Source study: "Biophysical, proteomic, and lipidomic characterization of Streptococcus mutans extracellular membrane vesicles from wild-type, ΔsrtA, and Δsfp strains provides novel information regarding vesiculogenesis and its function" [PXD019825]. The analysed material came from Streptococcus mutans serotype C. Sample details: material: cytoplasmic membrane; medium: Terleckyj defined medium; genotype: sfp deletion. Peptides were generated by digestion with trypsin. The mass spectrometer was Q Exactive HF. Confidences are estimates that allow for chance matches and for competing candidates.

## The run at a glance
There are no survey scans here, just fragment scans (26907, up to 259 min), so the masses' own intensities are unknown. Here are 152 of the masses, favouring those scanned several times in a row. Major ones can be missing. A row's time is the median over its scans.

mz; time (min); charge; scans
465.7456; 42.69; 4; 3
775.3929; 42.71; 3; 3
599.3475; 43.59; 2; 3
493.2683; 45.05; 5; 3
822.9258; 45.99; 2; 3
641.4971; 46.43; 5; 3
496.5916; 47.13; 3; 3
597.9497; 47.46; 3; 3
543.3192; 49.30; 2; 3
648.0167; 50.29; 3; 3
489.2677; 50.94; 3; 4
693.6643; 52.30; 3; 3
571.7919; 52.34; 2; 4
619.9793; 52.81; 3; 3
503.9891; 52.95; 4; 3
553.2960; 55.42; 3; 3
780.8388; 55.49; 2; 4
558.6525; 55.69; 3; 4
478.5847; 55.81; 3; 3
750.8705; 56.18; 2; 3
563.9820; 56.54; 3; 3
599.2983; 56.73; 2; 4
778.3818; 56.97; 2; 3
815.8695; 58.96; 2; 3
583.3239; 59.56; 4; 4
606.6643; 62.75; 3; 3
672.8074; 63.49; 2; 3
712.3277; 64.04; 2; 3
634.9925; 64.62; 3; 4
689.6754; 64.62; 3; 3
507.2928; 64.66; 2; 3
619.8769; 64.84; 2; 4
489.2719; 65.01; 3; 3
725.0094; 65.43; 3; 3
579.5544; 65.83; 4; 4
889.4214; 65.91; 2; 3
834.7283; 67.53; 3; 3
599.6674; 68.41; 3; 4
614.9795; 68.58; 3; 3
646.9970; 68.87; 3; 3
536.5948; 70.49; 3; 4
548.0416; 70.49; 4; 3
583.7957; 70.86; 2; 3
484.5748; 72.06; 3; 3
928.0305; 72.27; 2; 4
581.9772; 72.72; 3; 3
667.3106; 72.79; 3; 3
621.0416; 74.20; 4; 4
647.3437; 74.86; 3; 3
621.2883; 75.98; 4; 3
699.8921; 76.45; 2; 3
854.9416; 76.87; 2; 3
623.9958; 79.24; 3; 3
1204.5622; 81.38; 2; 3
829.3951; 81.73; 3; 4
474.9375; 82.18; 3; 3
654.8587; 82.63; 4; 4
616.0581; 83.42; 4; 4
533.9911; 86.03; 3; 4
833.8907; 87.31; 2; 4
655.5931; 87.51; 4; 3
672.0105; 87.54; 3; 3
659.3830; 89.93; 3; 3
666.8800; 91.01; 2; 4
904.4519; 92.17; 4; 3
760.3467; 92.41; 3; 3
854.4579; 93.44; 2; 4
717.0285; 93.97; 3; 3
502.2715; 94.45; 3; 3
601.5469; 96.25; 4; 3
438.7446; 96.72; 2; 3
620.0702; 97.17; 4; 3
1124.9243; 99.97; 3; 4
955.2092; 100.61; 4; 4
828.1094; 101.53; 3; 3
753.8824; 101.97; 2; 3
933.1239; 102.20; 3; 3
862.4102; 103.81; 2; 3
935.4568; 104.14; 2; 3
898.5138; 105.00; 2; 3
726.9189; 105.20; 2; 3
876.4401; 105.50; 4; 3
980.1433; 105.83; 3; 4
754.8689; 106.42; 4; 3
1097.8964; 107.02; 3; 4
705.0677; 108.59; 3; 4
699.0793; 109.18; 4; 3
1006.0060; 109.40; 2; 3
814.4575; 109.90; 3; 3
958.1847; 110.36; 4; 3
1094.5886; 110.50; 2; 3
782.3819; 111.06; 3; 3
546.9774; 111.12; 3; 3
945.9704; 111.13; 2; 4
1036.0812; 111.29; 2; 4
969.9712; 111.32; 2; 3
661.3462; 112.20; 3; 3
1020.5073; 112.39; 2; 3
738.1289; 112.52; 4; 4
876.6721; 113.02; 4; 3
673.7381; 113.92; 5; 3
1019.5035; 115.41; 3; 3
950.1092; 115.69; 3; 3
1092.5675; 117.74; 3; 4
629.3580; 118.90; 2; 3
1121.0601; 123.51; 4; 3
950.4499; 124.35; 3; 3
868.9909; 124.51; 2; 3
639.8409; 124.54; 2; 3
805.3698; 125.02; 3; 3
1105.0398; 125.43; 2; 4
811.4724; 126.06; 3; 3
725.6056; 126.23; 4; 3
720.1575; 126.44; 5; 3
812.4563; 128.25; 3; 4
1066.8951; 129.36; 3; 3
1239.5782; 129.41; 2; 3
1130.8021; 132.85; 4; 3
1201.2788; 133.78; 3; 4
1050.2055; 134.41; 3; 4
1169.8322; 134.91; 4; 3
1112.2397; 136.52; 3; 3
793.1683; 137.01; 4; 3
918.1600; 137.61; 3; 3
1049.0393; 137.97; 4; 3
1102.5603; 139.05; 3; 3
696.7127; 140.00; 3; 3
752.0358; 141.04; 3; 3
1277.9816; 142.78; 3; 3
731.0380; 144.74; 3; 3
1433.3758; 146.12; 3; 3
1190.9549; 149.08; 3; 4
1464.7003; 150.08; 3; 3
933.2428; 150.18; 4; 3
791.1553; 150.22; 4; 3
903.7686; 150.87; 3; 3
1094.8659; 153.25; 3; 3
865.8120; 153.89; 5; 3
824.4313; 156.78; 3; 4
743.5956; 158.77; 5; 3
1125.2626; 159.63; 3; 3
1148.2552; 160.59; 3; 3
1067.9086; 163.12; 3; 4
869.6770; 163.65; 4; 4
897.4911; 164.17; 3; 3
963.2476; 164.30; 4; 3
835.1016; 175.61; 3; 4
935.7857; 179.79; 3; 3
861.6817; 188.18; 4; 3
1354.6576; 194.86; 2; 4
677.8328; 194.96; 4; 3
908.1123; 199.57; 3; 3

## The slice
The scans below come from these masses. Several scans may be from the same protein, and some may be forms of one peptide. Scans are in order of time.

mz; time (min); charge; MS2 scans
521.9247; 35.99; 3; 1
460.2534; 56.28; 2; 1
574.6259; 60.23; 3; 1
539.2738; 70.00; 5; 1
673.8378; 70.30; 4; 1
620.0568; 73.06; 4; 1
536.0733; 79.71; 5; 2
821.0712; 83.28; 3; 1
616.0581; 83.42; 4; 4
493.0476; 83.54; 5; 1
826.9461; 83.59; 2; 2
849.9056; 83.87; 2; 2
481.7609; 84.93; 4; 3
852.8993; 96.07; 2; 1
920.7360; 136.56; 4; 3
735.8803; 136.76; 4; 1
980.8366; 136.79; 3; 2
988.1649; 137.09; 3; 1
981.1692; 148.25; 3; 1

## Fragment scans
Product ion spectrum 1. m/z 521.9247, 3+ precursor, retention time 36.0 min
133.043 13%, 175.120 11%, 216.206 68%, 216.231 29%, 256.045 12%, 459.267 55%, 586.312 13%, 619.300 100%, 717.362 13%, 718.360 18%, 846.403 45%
What each peak is:
| m/z | ion |
|---|---|
| 175.120 | y1+ |
| 459.267 | y4+ |
| 619.300 | y5+ |
| 718.360 | y6+ |
| 586.312 | b6+ |
| 717.362 | b7+ |
| 846.403 | b8+ |
| 133.043 | imm C(cam) |
Best hit: KAISEGMEVC[+57.0215]GINR - 90%

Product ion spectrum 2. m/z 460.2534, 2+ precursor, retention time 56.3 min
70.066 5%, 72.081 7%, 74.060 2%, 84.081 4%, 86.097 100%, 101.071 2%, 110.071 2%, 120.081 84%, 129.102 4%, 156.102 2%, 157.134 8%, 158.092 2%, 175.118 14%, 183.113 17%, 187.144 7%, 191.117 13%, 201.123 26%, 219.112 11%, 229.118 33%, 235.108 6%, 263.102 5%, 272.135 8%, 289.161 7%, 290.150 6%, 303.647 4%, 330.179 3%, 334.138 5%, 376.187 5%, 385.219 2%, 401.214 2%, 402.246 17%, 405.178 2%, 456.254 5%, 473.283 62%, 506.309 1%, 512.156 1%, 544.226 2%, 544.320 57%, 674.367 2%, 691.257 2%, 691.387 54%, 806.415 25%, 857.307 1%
What each peak is:
| m/z | ion |
|---|---|
| 175.118 | y1+ |
| 289.161 | y2+ |
| 402.246 | y3+ |
| 473.283 | y4+ |
| 544.320 | y5+ |
| 691.387 | y6+ |
| 806.415 | y7+ |
| 229.118 | b2+ |
| 376.187 | b3+ |
| 158.092 | y1-NH3+ |
| 272.135 | y2-NH3+ |
| 385.219 | y3-NH3+ |
| 456.254 | y4-NH3+ |
| 674.367 | y6-NH3+ |
| 201.123 | a2+ |
| 191.117 | int FA-CO |
| 219.112 | int FA |
| 235.108 | int DF-CO |
| 263.102 | int DF |
| 290.150 | int FAA |
| 334.138 | int DFA |
| 405.178 | int DFAA |
| 86.097 | imm L/I |
| 120.081 | imm F |
Best hit: LDFAALNR - 99%

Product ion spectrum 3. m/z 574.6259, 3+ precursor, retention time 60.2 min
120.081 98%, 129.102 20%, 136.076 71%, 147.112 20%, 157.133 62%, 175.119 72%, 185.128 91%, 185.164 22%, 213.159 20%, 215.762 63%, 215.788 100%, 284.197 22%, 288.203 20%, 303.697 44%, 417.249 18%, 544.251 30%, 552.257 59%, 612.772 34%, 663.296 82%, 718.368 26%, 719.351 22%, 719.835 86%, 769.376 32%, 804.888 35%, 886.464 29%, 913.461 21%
What each peak is:
| m/z | ion |
|---|---|
| 175.119 | y1+ |
| 718.368 | y7+ |
| 886.464 | y9+ |
| 612.772 | y13++ |
| 663.296 | y14++ |
| 719.835 | y15++ |
| 769.376 | y16++ |
| 804.888 | y17++ |
| 185.128 | b2+ |
| 284.197 | b3+ |
| 157.133 | a2+ |
| 185.164 | int VL-CO |
| 213.159 | int VL |
Best hit: IAVLTSGGDAPGMNAAVR with a sodium ion in place of a proton (+21.982 Da); the site is not settled - 40% / another sequence or form - 60%

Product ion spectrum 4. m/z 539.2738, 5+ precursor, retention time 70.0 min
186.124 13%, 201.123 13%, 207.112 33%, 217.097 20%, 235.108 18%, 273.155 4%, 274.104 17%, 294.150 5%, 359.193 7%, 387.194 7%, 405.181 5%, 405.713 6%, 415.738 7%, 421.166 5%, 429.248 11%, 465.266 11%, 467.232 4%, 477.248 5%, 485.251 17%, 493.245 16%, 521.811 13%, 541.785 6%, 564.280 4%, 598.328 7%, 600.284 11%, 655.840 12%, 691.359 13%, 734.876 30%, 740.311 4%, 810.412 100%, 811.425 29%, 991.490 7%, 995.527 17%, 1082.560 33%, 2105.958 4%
What each peak is:
| m/z | ion |
|---|---|
| 294.150 | y2+ |
| 493.245 | y4+ |
| 564.280 | y5+ |
| 467.232 | b4+ |
| 359.193 | b6++ |
| 415.738 | b7++ |
| 465.266 | b8++ |
| 521.811 | b9++ |
| 991.490 | b18++ |
| 405.181 | y3-NH3+ |
| 429.248 | y4-CH4SO+ |
Best hit: SKNHHLIVLAEGVMHGEEFAAQM[+15.9949]K - 90%

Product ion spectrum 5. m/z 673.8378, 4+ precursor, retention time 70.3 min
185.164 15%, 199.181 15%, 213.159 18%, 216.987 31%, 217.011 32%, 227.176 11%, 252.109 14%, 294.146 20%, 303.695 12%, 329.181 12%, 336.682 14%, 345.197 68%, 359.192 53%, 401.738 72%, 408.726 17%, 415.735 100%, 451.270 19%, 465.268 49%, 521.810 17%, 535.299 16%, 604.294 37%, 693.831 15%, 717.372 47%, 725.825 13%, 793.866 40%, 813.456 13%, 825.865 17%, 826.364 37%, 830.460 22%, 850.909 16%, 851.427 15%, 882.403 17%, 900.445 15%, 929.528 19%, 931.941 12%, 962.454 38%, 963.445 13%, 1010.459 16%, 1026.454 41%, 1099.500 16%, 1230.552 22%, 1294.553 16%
The same neutral mass as scan 4, at another charge and at about the same time. Recurring here: scan 4's b6++, b7++, b8++, b9++ and y2+.
What each peak is:
| m/z | ion |
|---|---|
| 294.146 | y2+ |
| 1026.454 | y9+ |
| 1294.553 | y11+ |
| 725.825 | y13++ |
| 825.865 | y15++ |
| 882.403 | y16++ |
| 931.941 | y17++ |
| 604.294 | b5+ |
| 717.372 | b6+ |
| 359.192 | b6++ |
| 830.460 | b7+ |
| 415.735 | b7++ |
| 929.528 | b8+ |
| 465.268 | b8++ |
| 521.810 | b9++ |
| 962.454 | y9-CH4SO+ |
| 1230.552 | y11-CH4SO+ |
| 793.866 | y15-CH4SO++ |
| 185.164 | int IV-CO |
| 199.181 | int LI-CO |
| 213.159 | int IV |
| 227.176 | int LI |
| 252.109 | int NH |
Best hit: SKNHHLIVLAEGVMHGEEFAAQM[+15.9949]K - 85% / another sequence or form - 15%

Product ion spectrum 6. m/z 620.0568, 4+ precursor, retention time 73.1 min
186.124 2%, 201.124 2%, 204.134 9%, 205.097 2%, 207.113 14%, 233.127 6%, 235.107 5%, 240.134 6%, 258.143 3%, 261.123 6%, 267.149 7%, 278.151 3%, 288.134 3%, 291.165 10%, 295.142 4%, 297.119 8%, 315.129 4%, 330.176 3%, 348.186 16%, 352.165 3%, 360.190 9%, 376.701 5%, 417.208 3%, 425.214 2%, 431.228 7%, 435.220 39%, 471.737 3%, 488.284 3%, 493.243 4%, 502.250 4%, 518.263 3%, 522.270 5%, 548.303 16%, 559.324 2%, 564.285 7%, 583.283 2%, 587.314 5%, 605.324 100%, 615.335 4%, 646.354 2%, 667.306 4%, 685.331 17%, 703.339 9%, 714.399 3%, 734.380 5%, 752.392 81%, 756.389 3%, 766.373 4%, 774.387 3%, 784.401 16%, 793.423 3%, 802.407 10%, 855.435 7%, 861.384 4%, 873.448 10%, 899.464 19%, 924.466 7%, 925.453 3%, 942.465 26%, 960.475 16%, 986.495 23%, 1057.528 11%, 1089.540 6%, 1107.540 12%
What each peak is:
| m/z | ion |
|---|---|
| 493.243 | y4+ |
| 564.285 | y5+ |
| 502.250 | b4+ |
| 615.335 | b5+ |
| 714.399 | b6+ |
Best hit: NHHLIVLAEGVMHGEEFAAQM[+15.9949]K - 45% / NHHLIVLAEGVM[+15.9949]HGEEFAAQMK - 10% / another sequence or form - 45%
Positional isomers that this scan does not fully resolve.
Looks chimeric with: EGQKPYVASFFGLSGSGK/3 at m/z 620.32, with y2+ 204.134, y3+ 291.165, b3+ 315.129, y4+ 348.186, y5+ 435.220, y6+ 548.303, y7+ 605.324, b6+ 703.339, y8+ 752.392, b7+ 802.407, b8+ 873.448, y9+ 899.464, b9+ 960.475, y10+ 986.495, y11+ 1057.528, b10+ 1107.540

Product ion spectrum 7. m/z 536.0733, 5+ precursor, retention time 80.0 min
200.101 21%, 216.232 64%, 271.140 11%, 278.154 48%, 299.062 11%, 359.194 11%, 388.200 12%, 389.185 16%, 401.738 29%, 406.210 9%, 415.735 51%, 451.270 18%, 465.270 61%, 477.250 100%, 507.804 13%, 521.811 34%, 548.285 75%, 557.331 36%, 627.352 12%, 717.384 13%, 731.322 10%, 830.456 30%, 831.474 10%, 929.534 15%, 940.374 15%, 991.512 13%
Compared with scan 5, the neutral mass is about 15.99 Da lighter. Shared peaks include scan 5's b6+, b6++, b7+, b7++, b8+, b8++ and b9++. Moved by the same mass: that scan's y2+ to 278.154.
What each peak is:
| m/z | ion |
|---|---|
| 278.154 | y2+ |
| 406.210 | y3+ |
| 477.250 | y4+ |
| 548.285 | y5+ |
| 717.384 | b6+ |
| 359.194 | b6++ |
| 830.456 | b7+ |
| 415.735 | b7++ |
| 929.534 | b8+ |
| 465.270 | b8++ |
| 521.811 | b9++ |
| 557.331 | b10++ |
| 991.512 | b18++ |
| 388.200 | y3-H2O+ |
| 389.185 | y3-NH3+ |
| 200.101 | int AQ |
| 271.140 | int AAQ |
Best hit: SKNHHLIVLAEGVMHGEEFAAQMK - 90%

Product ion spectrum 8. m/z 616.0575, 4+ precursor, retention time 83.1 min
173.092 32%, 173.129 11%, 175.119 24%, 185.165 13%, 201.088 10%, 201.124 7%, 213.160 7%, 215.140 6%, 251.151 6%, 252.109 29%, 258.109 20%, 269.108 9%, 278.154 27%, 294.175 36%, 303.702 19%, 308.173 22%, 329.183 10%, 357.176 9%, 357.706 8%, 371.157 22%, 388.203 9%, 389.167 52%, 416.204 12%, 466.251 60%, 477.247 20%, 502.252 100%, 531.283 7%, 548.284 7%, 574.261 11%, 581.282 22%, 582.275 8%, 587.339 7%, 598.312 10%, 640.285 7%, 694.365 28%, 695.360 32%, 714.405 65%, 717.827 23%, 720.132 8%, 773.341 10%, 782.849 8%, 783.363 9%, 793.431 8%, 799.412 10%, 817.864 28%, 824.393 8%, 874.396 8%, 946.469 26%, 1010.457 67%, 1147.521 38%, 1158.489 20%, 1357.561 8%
Relative to scan 7, the neutral mass is about 215.13 Da lighter. Recurring here: scan 7's y2+, y4+ and y5+. Shifted by that mass, divided by the ion's charge: that scan's b6+ to 502.252 (b4+ here), b7++ to 308.173 (b5++ here), b8+ to 714.405 (b6+ here), b8++ to 357.706 (b6++ here).
What each peak is:
| m/z | ion |
|---|---|
| 278.154 | y2+ |
| 477.247 | y4+ |
| 548.284 | y5+ |
| 695.360 | y6+ |
| 824.393 | y7+ |
| 1010.457 | y9+ |
| 1147.521 | y10+ |
| 574.261 | y10++ |
| 717.827 | y13++ |
| 817.864 | y15++ |
| 874.396 | y16++ |
| 252.109 | b2+ |
| 389.167 | b3+ |
| 502.252 | b4+ |
| 308.173 | b5++ |
| 714.405 | b6+ |
| 357.706 | b6++ |
| 388.203 | y3-H2O+ |
| 773.341 | y14-H2O++ |
| 371.157 | b3-H2O+ |
| 598.312 | b5-NH3+ |
| 173.092 | int AE-CO |
| 185.165 | int IV-CO |
| 201.088 | int AE |
| 213.160 | int IV |
| 251.151 | int HL |
| 258.109 | int AEG |
| 269.108 | int MH |
| 357.176 | int AEGV |
Best hit: NHHLIVLAEGVMHGEEFAAQMK - 99%
Looks chimeric with: EGLM[+15.9949]TTIHAYTGDQMVLDGPHR/4 at m/z 615.29, with y1+ 175.119, y4+ 466.251, y5+ 581.282, y6+ 694.365, y7+ 793.431

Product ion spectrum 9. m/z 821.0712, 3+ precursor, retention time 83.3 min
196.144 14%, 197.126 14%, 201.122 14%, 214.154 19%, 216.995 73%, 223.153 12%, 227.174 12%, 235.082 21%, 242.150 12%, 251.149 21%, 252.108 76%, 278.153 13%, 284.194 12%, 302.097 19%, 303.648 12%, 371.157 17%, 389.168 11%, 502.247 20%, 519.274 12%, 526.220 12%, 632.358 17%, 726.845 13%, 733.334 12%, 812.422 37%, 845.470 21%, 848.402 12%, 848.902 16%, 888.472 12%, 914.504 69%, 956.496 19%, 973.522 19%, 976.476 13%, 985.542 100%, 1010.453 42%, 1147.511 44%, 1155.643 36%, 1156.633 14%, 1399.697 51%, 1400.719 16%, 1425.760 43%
The same neutral mass as scan 8, in a different charge state and at about the same time. The peaks in common include that scan's b2+, b3+, b4+, y2+, y9+ and y10+.
What each peak is:
| m/z | ion |
|---|---|
| 278.153 | y2+ |
| 1010.453 | y9+ |
| 1147.511 | y10+ |
| 252.108 | b2+ |
| 389.168 | b3+ |
| 502.247 | b4+ |
| 235.082 | b2-NH3+ |
| 371.157 | b3-H2O+ |
| 284.194 | int VLA |
Best hit: NHHLIVLAEGVMHGEEFAAQMK - 90%

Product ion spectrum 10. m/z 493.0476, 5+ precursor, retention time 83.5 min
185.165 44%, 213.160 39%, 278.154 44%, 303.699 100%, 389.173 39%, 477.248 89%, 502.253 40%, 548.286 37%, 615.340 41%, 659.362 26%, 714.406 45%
The same neutral mass as scan 8, at another charge and at about the same time. The peaks in common include that scan's b3+, b4+, b6+, y2+, y4+ and y5+.
What each peak is:
| m/z | ion |
|---|---|
| 278.154 | y2+ |
| 477.248 | y4+ |
| 548.286 | y5+ |
| 389.173 | b3+ |
| 502.253 | b4+ |
| 615.340 | b5+ |
| 714.406 | b6+ |
| 185.165 | int IV-CO |
| 213.160 | int IV |
Best hit: NHHLIVLAEGVMHGEEFAAQMK - 90%

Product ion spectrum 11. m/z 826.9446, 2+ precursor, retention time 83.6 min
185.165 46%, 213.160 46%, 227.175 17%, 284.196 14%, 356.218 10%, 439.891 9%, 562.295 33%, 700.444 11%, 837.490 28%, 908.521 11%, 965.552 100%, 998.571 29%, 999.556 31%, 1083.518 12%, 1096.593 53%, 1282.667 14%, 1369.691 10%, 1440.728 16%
What each peak is:
| m/z | ion |
|---|---|
| 700.444 | y6+ |
| 837.490 | y7+ |
| 908.521 | y8+ |
| 965.552 | y9+ |
| 1096.593 | y10+ |
| 1282.667 | y11+ |
| 1369.691 | y12+ |
| 1440.728 | y13+ |
| 213.160 | b2+ |
| 284.196 | b3+ |
| 562.295 | b11++ |
| 185.165 | a2+ |
| 227.175 | int LL |
| 356.218 | int ELL |
Best hit: VIASWMGAHAVELLR - 90%

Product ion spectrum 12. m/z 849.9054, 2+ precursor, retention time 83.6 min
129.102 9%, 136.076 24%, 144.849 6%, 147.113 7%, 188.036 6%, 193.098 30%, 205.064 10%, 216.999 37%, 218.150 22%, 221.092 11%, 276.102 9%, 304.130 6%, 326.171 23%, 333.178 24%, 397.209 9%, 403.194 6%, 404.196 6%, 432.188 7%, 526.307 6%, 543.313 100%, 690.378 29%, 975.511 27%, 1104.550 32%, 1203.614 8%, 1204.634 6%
What each peak is:
| m/z | ion |
|---|---|
| 147.113 | y1+ |
| 218.150 | y2+ |
| 333.178 | y3+ |
| 543.313 | y5+ |
| 690.378 | y6+ |
| 975.511 | y9+ |
| 1104.550 | y10+ |
| 1203.614 | y11+ |
| 221.092 | b2+ |
| 129.102 | y1-H2O+ |
| 432.188 | b5-CH4SO+ |
| 193.098 | a2+ |
| 205.064 | int GM[+15.9949] |
| 276.102 | int AGM[+15.9949] |
| 304.130 | int GM[+15.9949]V |
| 326.171 | int PLD |
| 397.209 | int PLDA |
| 136.076 | imm Y |
Best hit: GYAGM[+15.9949]VEGDIFPLDAK - 99%

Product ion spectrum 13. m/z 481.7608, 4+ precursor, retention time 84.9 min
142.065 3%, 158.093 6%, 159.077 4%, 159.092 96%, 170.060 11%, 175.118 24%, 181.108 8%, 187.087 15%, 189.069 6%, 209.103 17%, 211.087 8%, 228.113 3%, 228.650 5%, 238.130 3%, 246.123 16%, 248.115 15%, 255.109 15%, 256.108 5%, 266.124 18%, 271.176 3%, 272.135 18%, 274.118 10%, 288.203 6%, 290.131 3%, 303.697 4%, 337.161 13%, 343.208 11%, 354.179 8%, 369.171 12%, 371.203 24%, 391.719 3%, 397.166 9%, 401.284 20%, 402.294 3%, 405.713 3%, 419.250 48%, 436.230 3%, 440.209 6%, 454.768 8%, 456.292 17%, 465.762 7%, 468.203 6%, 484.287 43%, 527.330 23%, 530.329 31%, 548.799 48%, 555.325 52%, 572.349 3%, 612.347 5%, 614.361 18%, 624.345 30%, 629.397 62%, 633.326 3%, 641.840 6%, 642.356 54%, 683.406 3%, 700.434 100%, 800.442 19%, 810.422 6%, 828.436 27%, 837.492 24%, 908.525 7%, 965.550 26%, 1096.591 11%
Relative to scan 11, the neutral mass is about 271.14 Da heavier. Recurring here: that scan's y6+, y7+, y8+, y9+ and y10+. Shifted by that mass: that scan's b2+ to 484.287 (b4+ here), b3+ to 555.325 (b5+ here).
What each peak is:
| m/z | ion |
|---|---|
| 175.118 | y1+ |
| 288.203 | y2+ |
| 401.284 | y3+ |
| 530.329 | y4+ |
| 629.397 | y5+ |
| 700.434 | y6+ |
| 837.492 | y7+ |
| 419.250 | y7++ |
| 908.525 | y8+ |
| 454.768 | y8++ |
| 965.550 | y9+ |
| 1096.591 | y10+ |
| 548.799 | y10++ |
| 641.840 | y11++ |
| 272.135 | b2+ |
| 371.203 | b3+ |
| 484.287 | b4+ |
| 555.325 | b5+ |
| 642.356 | b6+ |
| 828.436 | b7+ |
| 158.093 | y1-NH3+ |
| 271.176 | y2-NH3+ |
| 683.406 | y6-NH3+ |
| 633.326 | y11-NH3++ |
| 255.109 | b2-NH3+ |
| 354.179 | b3-NH3+ |
| 624.345 | b6-H2O+ |
| 810.422 | b7-H2O+ |
| 405.713 | b7-H2O++ |
| 343.208 | a3+ |
| 456.292 | a4+ |
| 527.330 | a5+ |
| 614.361 | a6+ |
| 800.442 | a7+ |
| 159.077 | int AS |
| 181.108 | int AH-CO |
| 189.069 | int MG |
| 209.103 | int AH |
| 246.123 | int SW-CO |
| 256.108 | int SW-H2O |
| 266.124 | int GAH |
| 274.118 | int SW |
| 337.161 | int GAHA |
| 397.166 | int MGAH |
| 159.092 | imm W |
Best hit: DRVIASWMGAHAVELLR - 99%

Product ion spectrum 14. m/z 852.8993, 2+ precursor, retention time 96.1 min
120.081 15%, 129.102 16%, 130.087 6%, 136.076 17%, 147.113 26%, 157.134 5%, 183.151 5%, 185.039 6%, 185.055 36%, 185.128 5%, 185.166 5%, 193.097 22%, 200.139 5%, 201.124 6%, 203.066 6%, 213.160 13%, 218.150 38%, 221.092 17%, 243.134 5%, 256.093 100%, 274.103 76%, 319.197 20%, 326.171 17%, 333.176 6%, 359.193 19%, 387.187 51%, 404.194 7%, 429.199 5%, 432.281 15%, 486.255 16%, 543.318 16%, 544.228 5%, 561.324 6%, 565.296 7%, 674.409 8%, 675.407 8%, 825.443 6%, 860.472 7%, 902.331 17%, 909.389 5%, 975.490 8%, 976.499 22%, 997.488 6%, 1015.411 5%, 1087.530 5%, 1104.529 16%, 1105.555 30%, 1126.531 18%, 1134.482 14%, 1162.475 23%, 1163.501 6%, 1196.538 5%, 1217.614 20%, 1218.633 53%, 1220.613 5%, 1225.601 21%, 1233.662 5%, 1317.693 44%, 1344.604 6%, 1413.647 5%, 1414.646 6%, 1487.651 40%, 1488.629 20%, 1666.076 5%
Compared with scan 12, this peptide measures about 5.99 Da heavier. Recurring here: scan 12's b2+, y1+, y2+, y3+ and y5+.
What each peak is:
| m/z | ion |
|---|---|
| 147.113 | y1+ |
| 218.150 | y2+ |
| 333.176 | y3+ |
| 543.318 | y5+ |
| 997.488 | y9+ |
| 1126.531 | y10+ |
| 1225.601 | y11+ |
| 1413.647 | y13+ |
| 221.092 | b2+ |
| 902.331 | b9+ |
| 1015.411 | b10+ |
| 1162.475 | b11+ |
| 1487.651 | b14+ |
| 129.102 | y1-H2O+ |
| 130.087 | y1-NH3+ |
| 200.139 | y2-H2O+ |
| 201.124 | y2-NH3+ |
| 193.097 | a2+ |
| 1134.482 | a11+ |
| 326.171 | int PLD |
| 120.081 | imm F |
| 136.076 | imm Y |
| 1414.646 | y13+ iso1 |
Best hit: GYAGMVEGDIFPLDAK + a sodium ion in place of a proton (+21.982 Da) (site open) - 90%

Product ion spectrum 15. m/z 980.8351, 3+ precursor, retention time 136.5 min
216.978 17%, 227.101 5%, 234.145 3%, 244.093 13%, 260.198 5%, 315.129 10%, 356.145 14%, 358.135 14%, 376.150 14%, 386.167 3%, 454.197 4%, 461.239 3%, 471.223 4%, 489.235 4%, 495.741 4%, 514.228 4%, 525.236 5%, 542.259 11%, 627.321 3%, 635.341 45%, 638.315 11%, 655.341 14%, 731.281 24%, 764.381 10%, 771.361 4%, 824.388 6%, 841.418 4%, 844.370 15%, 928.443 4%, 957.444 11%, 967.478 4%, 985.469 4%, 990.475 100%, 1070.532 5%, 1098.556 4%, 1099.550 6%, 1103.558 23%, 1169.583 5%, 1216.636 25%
What each peak is:
| m/z | ion |
|---|---|
| 260.198 | y2+ |
| 635.341 | y5+ |
| 764.381 | y6+ |
| 990.475 | y8+ |
| 495.741 | y8++ |
| 1103.558 | y9+ |
| 1216.636 | y10+ |
| 358.135 | b4+ |
| 471.223 | b5+ |
| 542.259 | b6+ |
| 655.341 | b7+ |
| 841.418 | b8+ |
| 928.443 | b9+ |
| 985.469 | b10+ |
| 1098.556 | b11+ |
| 1169.583 | b12+ |
| 454.197 | b5-NH3+ |
| 525.236 | b6-NH3+ |
| 638.315 | b7-NH3+ |
| 824.388 | b8-NH3+ |
| 227.101 | int PE |
| 244.093 | int DQ |
| 315.129 | int ADQ |
| 356.145 | int PEE |
| 376.150 | int PYD |
| 489.235 | int PYDI |
| 731.281 | int PEEPYD |
| 1099.550 | b11+ iso1 |
Best hit: NAGDIALWSGIAAGADQIIIPEEPYDIK - 99%

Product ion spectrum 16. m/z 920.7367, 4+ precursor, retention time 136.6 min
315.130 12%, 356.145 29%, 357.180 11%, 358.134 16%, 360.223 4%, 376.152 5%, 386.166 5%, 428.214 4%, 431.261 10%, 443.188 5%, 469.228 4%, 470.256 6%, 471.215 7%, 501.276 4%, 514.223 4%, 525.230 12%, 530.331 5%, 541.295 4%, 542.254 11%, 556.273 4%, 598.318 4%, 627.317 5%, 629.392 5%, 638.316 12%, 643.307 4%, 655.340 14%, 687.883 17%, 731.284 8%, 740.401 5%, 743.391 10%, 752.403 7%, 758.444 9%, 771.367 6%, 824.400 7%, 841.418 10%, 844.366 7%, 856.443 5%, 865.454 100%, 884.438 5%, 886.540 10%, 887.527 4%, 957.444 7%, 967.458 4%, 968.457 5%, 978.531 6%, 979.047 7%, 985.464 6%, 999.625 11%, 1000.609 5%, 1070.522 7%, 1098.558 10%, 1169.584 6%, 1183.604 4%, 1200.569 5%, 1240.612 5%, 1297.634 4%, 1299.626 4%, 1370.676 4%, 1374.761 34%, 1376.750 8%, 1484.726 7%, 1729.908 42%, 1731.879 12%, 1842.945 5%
Against scan 15, this peptide measures about 739.43 Da heavier. Recurring here: scan 15's b4+, b5+, b6+, b7+, b8+, b10+, b11+ and b12+. Shifted by that mass, divided by the ion's charge: that scan's y2+ to 999.625 (y9+ here), y5+ to 1374.761 (y12+ here), y8+ to 1729.908 (y15+ here), y8++ to 865.454 (y15++ here).
What each peak is:
| m/z | ion |
|---|---|
| 360.223 | y3+ |
| 431.261 | y4+ |
| 530.331 | y5+ |
| 629.392 | y6+ |
| 758.444 | y7+ |
| 886.540 | y8+ |
| 999.625 | y9+ |
| 1374.761 | y12+ |
| 687.883 | y12++ |
| 752.403 | y13++ |
| 1729.908 | y15+ |
| 865.454 | y15++ |
| 978.531 | y17++ |
| 1376.750 | y26++ |
| 358.134 | b4+ |
| 471.215 | b5+ |
| 542.254 | b6+ |
| 655.340 | b7+ |
| 841.418 | b8+ |
| 985.464 | b10+ |
| 1098.558 | b11+ |
| 1169.584 | b12+ |
| 1240.612 | b13+ |
| 1297.634 | b14+ |
| 743.391 | y13-H2O++ |
| 856.443 | y15-H2O++ |
| 525.230 | b6-NH3+ |
| 638.316 | b7-NH3+ |
| 824.400 | b8-NH3+ |
| 967.458 | b10-H2O+ |
| 968.457 | b10-NH3+ |
| 315.130 | int ADQ |
| 356.145 | int PEE |
| 376.152 | int PYD |
| 428.214 | int ADQI |
| 469.228 | int IPEE |
| 470.256 | int DQII |
| 731.284 | int PEEPYD |
Best hit: NAGDIALWSGIAAGADQIIIPEEPYDIKEVVANVK - 99%

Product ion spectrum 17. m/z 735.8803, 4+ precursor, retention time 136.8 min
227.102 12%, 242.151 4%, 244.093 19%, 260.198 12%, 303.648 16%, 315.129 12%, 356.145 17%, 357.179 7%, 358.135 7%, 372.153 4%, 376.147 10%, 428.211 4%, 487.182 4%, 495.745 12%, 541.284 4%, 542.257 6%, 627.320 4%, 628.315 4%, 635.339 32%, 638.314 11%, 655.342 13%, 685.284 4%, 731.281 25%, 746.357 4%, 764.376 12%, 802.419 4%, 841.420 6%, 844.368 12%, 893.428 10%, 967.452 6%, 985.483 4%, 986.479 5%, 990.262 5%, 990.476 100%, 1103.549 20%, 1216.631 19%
The same neutral mass as scan 15, in a different charge state and at about the same time. Shared peaks include that scan's b10+, y2+, y5+, y6+, y8+, y8++, y9+ and y10+.
What each peak is:
| m/z | ion |
|---|---|
| 260.198 | y2+ |
| 635.339 | y5+ |
| 764.376 | y6+ |
| 893.428 | y7+ |
| 990.476 | y8+ |
| 495.745 | y8++ |
| 1103.549 | y9+ |
| 1216.631 | y10+ |
| 358.135 | b4+ |
| 542.257 | b6+ |
| 655.342 | b7+ |
| 841.420 | b8+ |
| 985.483 | b10+ |
| 638.314 | b7-NH3+ |
| 967.452 | b10-H2O+ |
| 227.102 | int PE |
| 242.151 | int QI |
| 244.093 | int DQ |
| 315.129 | int ADQ |
| 356.145 | int PEE |
| 357.179 | int DQI |
| 372.153 | int GADQ |
| 376.147 | int PYD |
| 428.211 | int ADQI |
| 986.479 | b10+ iso1 |
Best hit: NAGDIALWSGIAAGADQIIIPEEPYDIK - 90%

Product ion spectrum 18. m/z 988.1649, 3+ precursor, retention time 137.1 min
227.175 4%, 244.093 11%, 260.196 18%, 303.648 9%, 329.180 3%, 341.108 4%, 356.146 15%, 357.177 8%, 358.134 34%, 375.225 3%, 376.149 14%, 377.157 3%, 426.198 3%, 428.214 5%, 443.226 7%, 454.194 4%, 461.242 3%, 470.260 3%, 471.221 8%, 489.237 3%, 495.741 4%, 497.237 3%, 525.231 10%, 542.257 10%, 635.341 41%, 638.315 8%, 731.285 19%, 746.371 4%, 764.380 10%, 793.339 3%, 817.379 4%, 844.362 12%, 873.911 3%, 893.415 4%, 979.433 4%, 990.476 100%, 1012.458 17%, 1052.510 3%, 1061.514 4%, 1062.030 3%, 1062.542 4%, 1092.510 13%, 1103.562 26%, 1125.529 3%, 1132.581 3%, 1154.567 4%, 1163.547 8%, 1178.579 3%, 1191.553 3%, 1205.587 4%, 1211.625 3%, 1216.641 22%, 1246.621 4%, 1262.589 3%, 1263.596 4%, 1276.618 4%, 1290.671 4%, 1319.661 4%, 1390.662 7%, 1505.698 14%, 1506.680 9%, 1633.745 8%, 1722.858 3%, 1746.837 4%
What each peak is: no ion series assigned
Best hit: unidentified

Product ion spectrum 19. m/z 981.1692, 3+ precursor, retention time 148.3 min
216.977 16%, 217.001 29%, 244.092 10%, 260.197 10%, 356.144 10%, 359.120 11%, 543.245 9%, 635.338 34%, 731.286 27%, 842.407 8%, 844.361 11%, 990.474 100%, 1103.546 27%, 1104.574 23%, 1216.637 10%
Against scan 17, this peptide measures about 0.99 Da heavier. Recurring here: scan 17's y2+, y5+, y8+, y9+ and y10+. Moved by the same mass: that scan's b4+ to 359.120, b6+ to 543.245, b8+ to 842.407.
What each peak is:
| m/z | ion |
|---|---|
| 260.197 | y2+ |
| 635.338 | y5+ |
| 990.474 | y8+ |
| 1103.546 | y9+ |
| 1216.637 | y10+ |
| 244.092 | b3+ |
| 359.120 | b4+ |
| 543.245 | b6+ |
| 842.407 | b8+ |
| 356.144 | int PEE |
| 731.286 | int PEEPYD |
Best hit: N[+0.9840]AGDIALWSGIAAGADQIIIPEEPYDIK - 85% / another sequence or form - 15%

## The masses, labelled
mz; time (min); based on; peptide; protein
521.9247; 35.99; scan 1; KAISEGMEVC[+57.0215]GINR; pfkA
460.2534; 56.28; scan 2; LDFAALNR; pfkA
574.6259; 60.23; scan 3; IAVLTSGGDAPGMNAAVR with a sodium ion in place of a proton (+21.982 Da); the site is not settled (only a guess); pfkA, if the peptide is right
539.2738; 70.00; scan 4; SKNHHLIVLAEGVMHGEEFAAQM[+15.9949]K; pfkA
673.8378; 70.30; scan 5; SKNHHLIVLAEGVMHGEEFAAQM[+15.9949]K; pfkA
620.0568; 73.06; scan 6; NHHLIVLAEGVMHGEEFAAQM[+15.9949]K (only a guess); pfkA, if the peptide is right
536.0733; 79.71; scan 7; SKNHHLIVLAEGVMHGEEFAAQMK; pfkA
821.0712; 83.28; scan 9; NHHLIVLAEGVMHGEEFAAQMK; pfkA
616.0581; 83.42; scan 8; NHHLIVLAEGVMHGEEFAAQMK; pfkA
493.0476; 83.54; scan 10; NHHLIVLAEGVMHGEEFAAQMK; pfkA
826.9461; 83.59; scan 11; VIASWMGAHAVELLR; pfkA
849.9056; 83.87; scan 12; GYAGM[+15.9949]VEGDIFPLDAK; pfkA
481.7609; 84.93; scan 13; DRVIASWMGAHAVELLR; pfkA
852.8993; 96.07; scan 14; GYAGMVEGDIFPLDAK, carrying a sodium ion in place of a proton (+21.982 Da) at an undetermined site; pfkA
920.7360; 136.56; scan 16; NAGDIALWSGIAAGADQIIIPEEPYDIKEVVANVK; pfkA
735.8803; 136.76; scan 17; NAGDIALWSGIAAGADQIIIPEEPYDIK; pfkA
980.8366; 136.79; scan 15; NAGDIALWSGIAAGADQIIIPEEPYDIK; pfkA
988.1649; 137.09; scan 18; not assigned; -
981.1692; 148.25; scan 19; N[+0.9840]AGDIALWSGIAAGADQIIIPEEPYDIK; pfkA

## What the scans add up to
- Scans 1, 2, 4, 5, 7, 8, 9, 10, 11, 12, 13, 14, 15, 16, 17 and 19: 9 peptides of ATP-dependent 6-phosphofructokinase (pfkA, Q8DTX6). These scans cover residues 26-55, 172-206, 213-236, 262-278 and 326-333 of its 337 residues. Scans 3 and 6 may belong here too.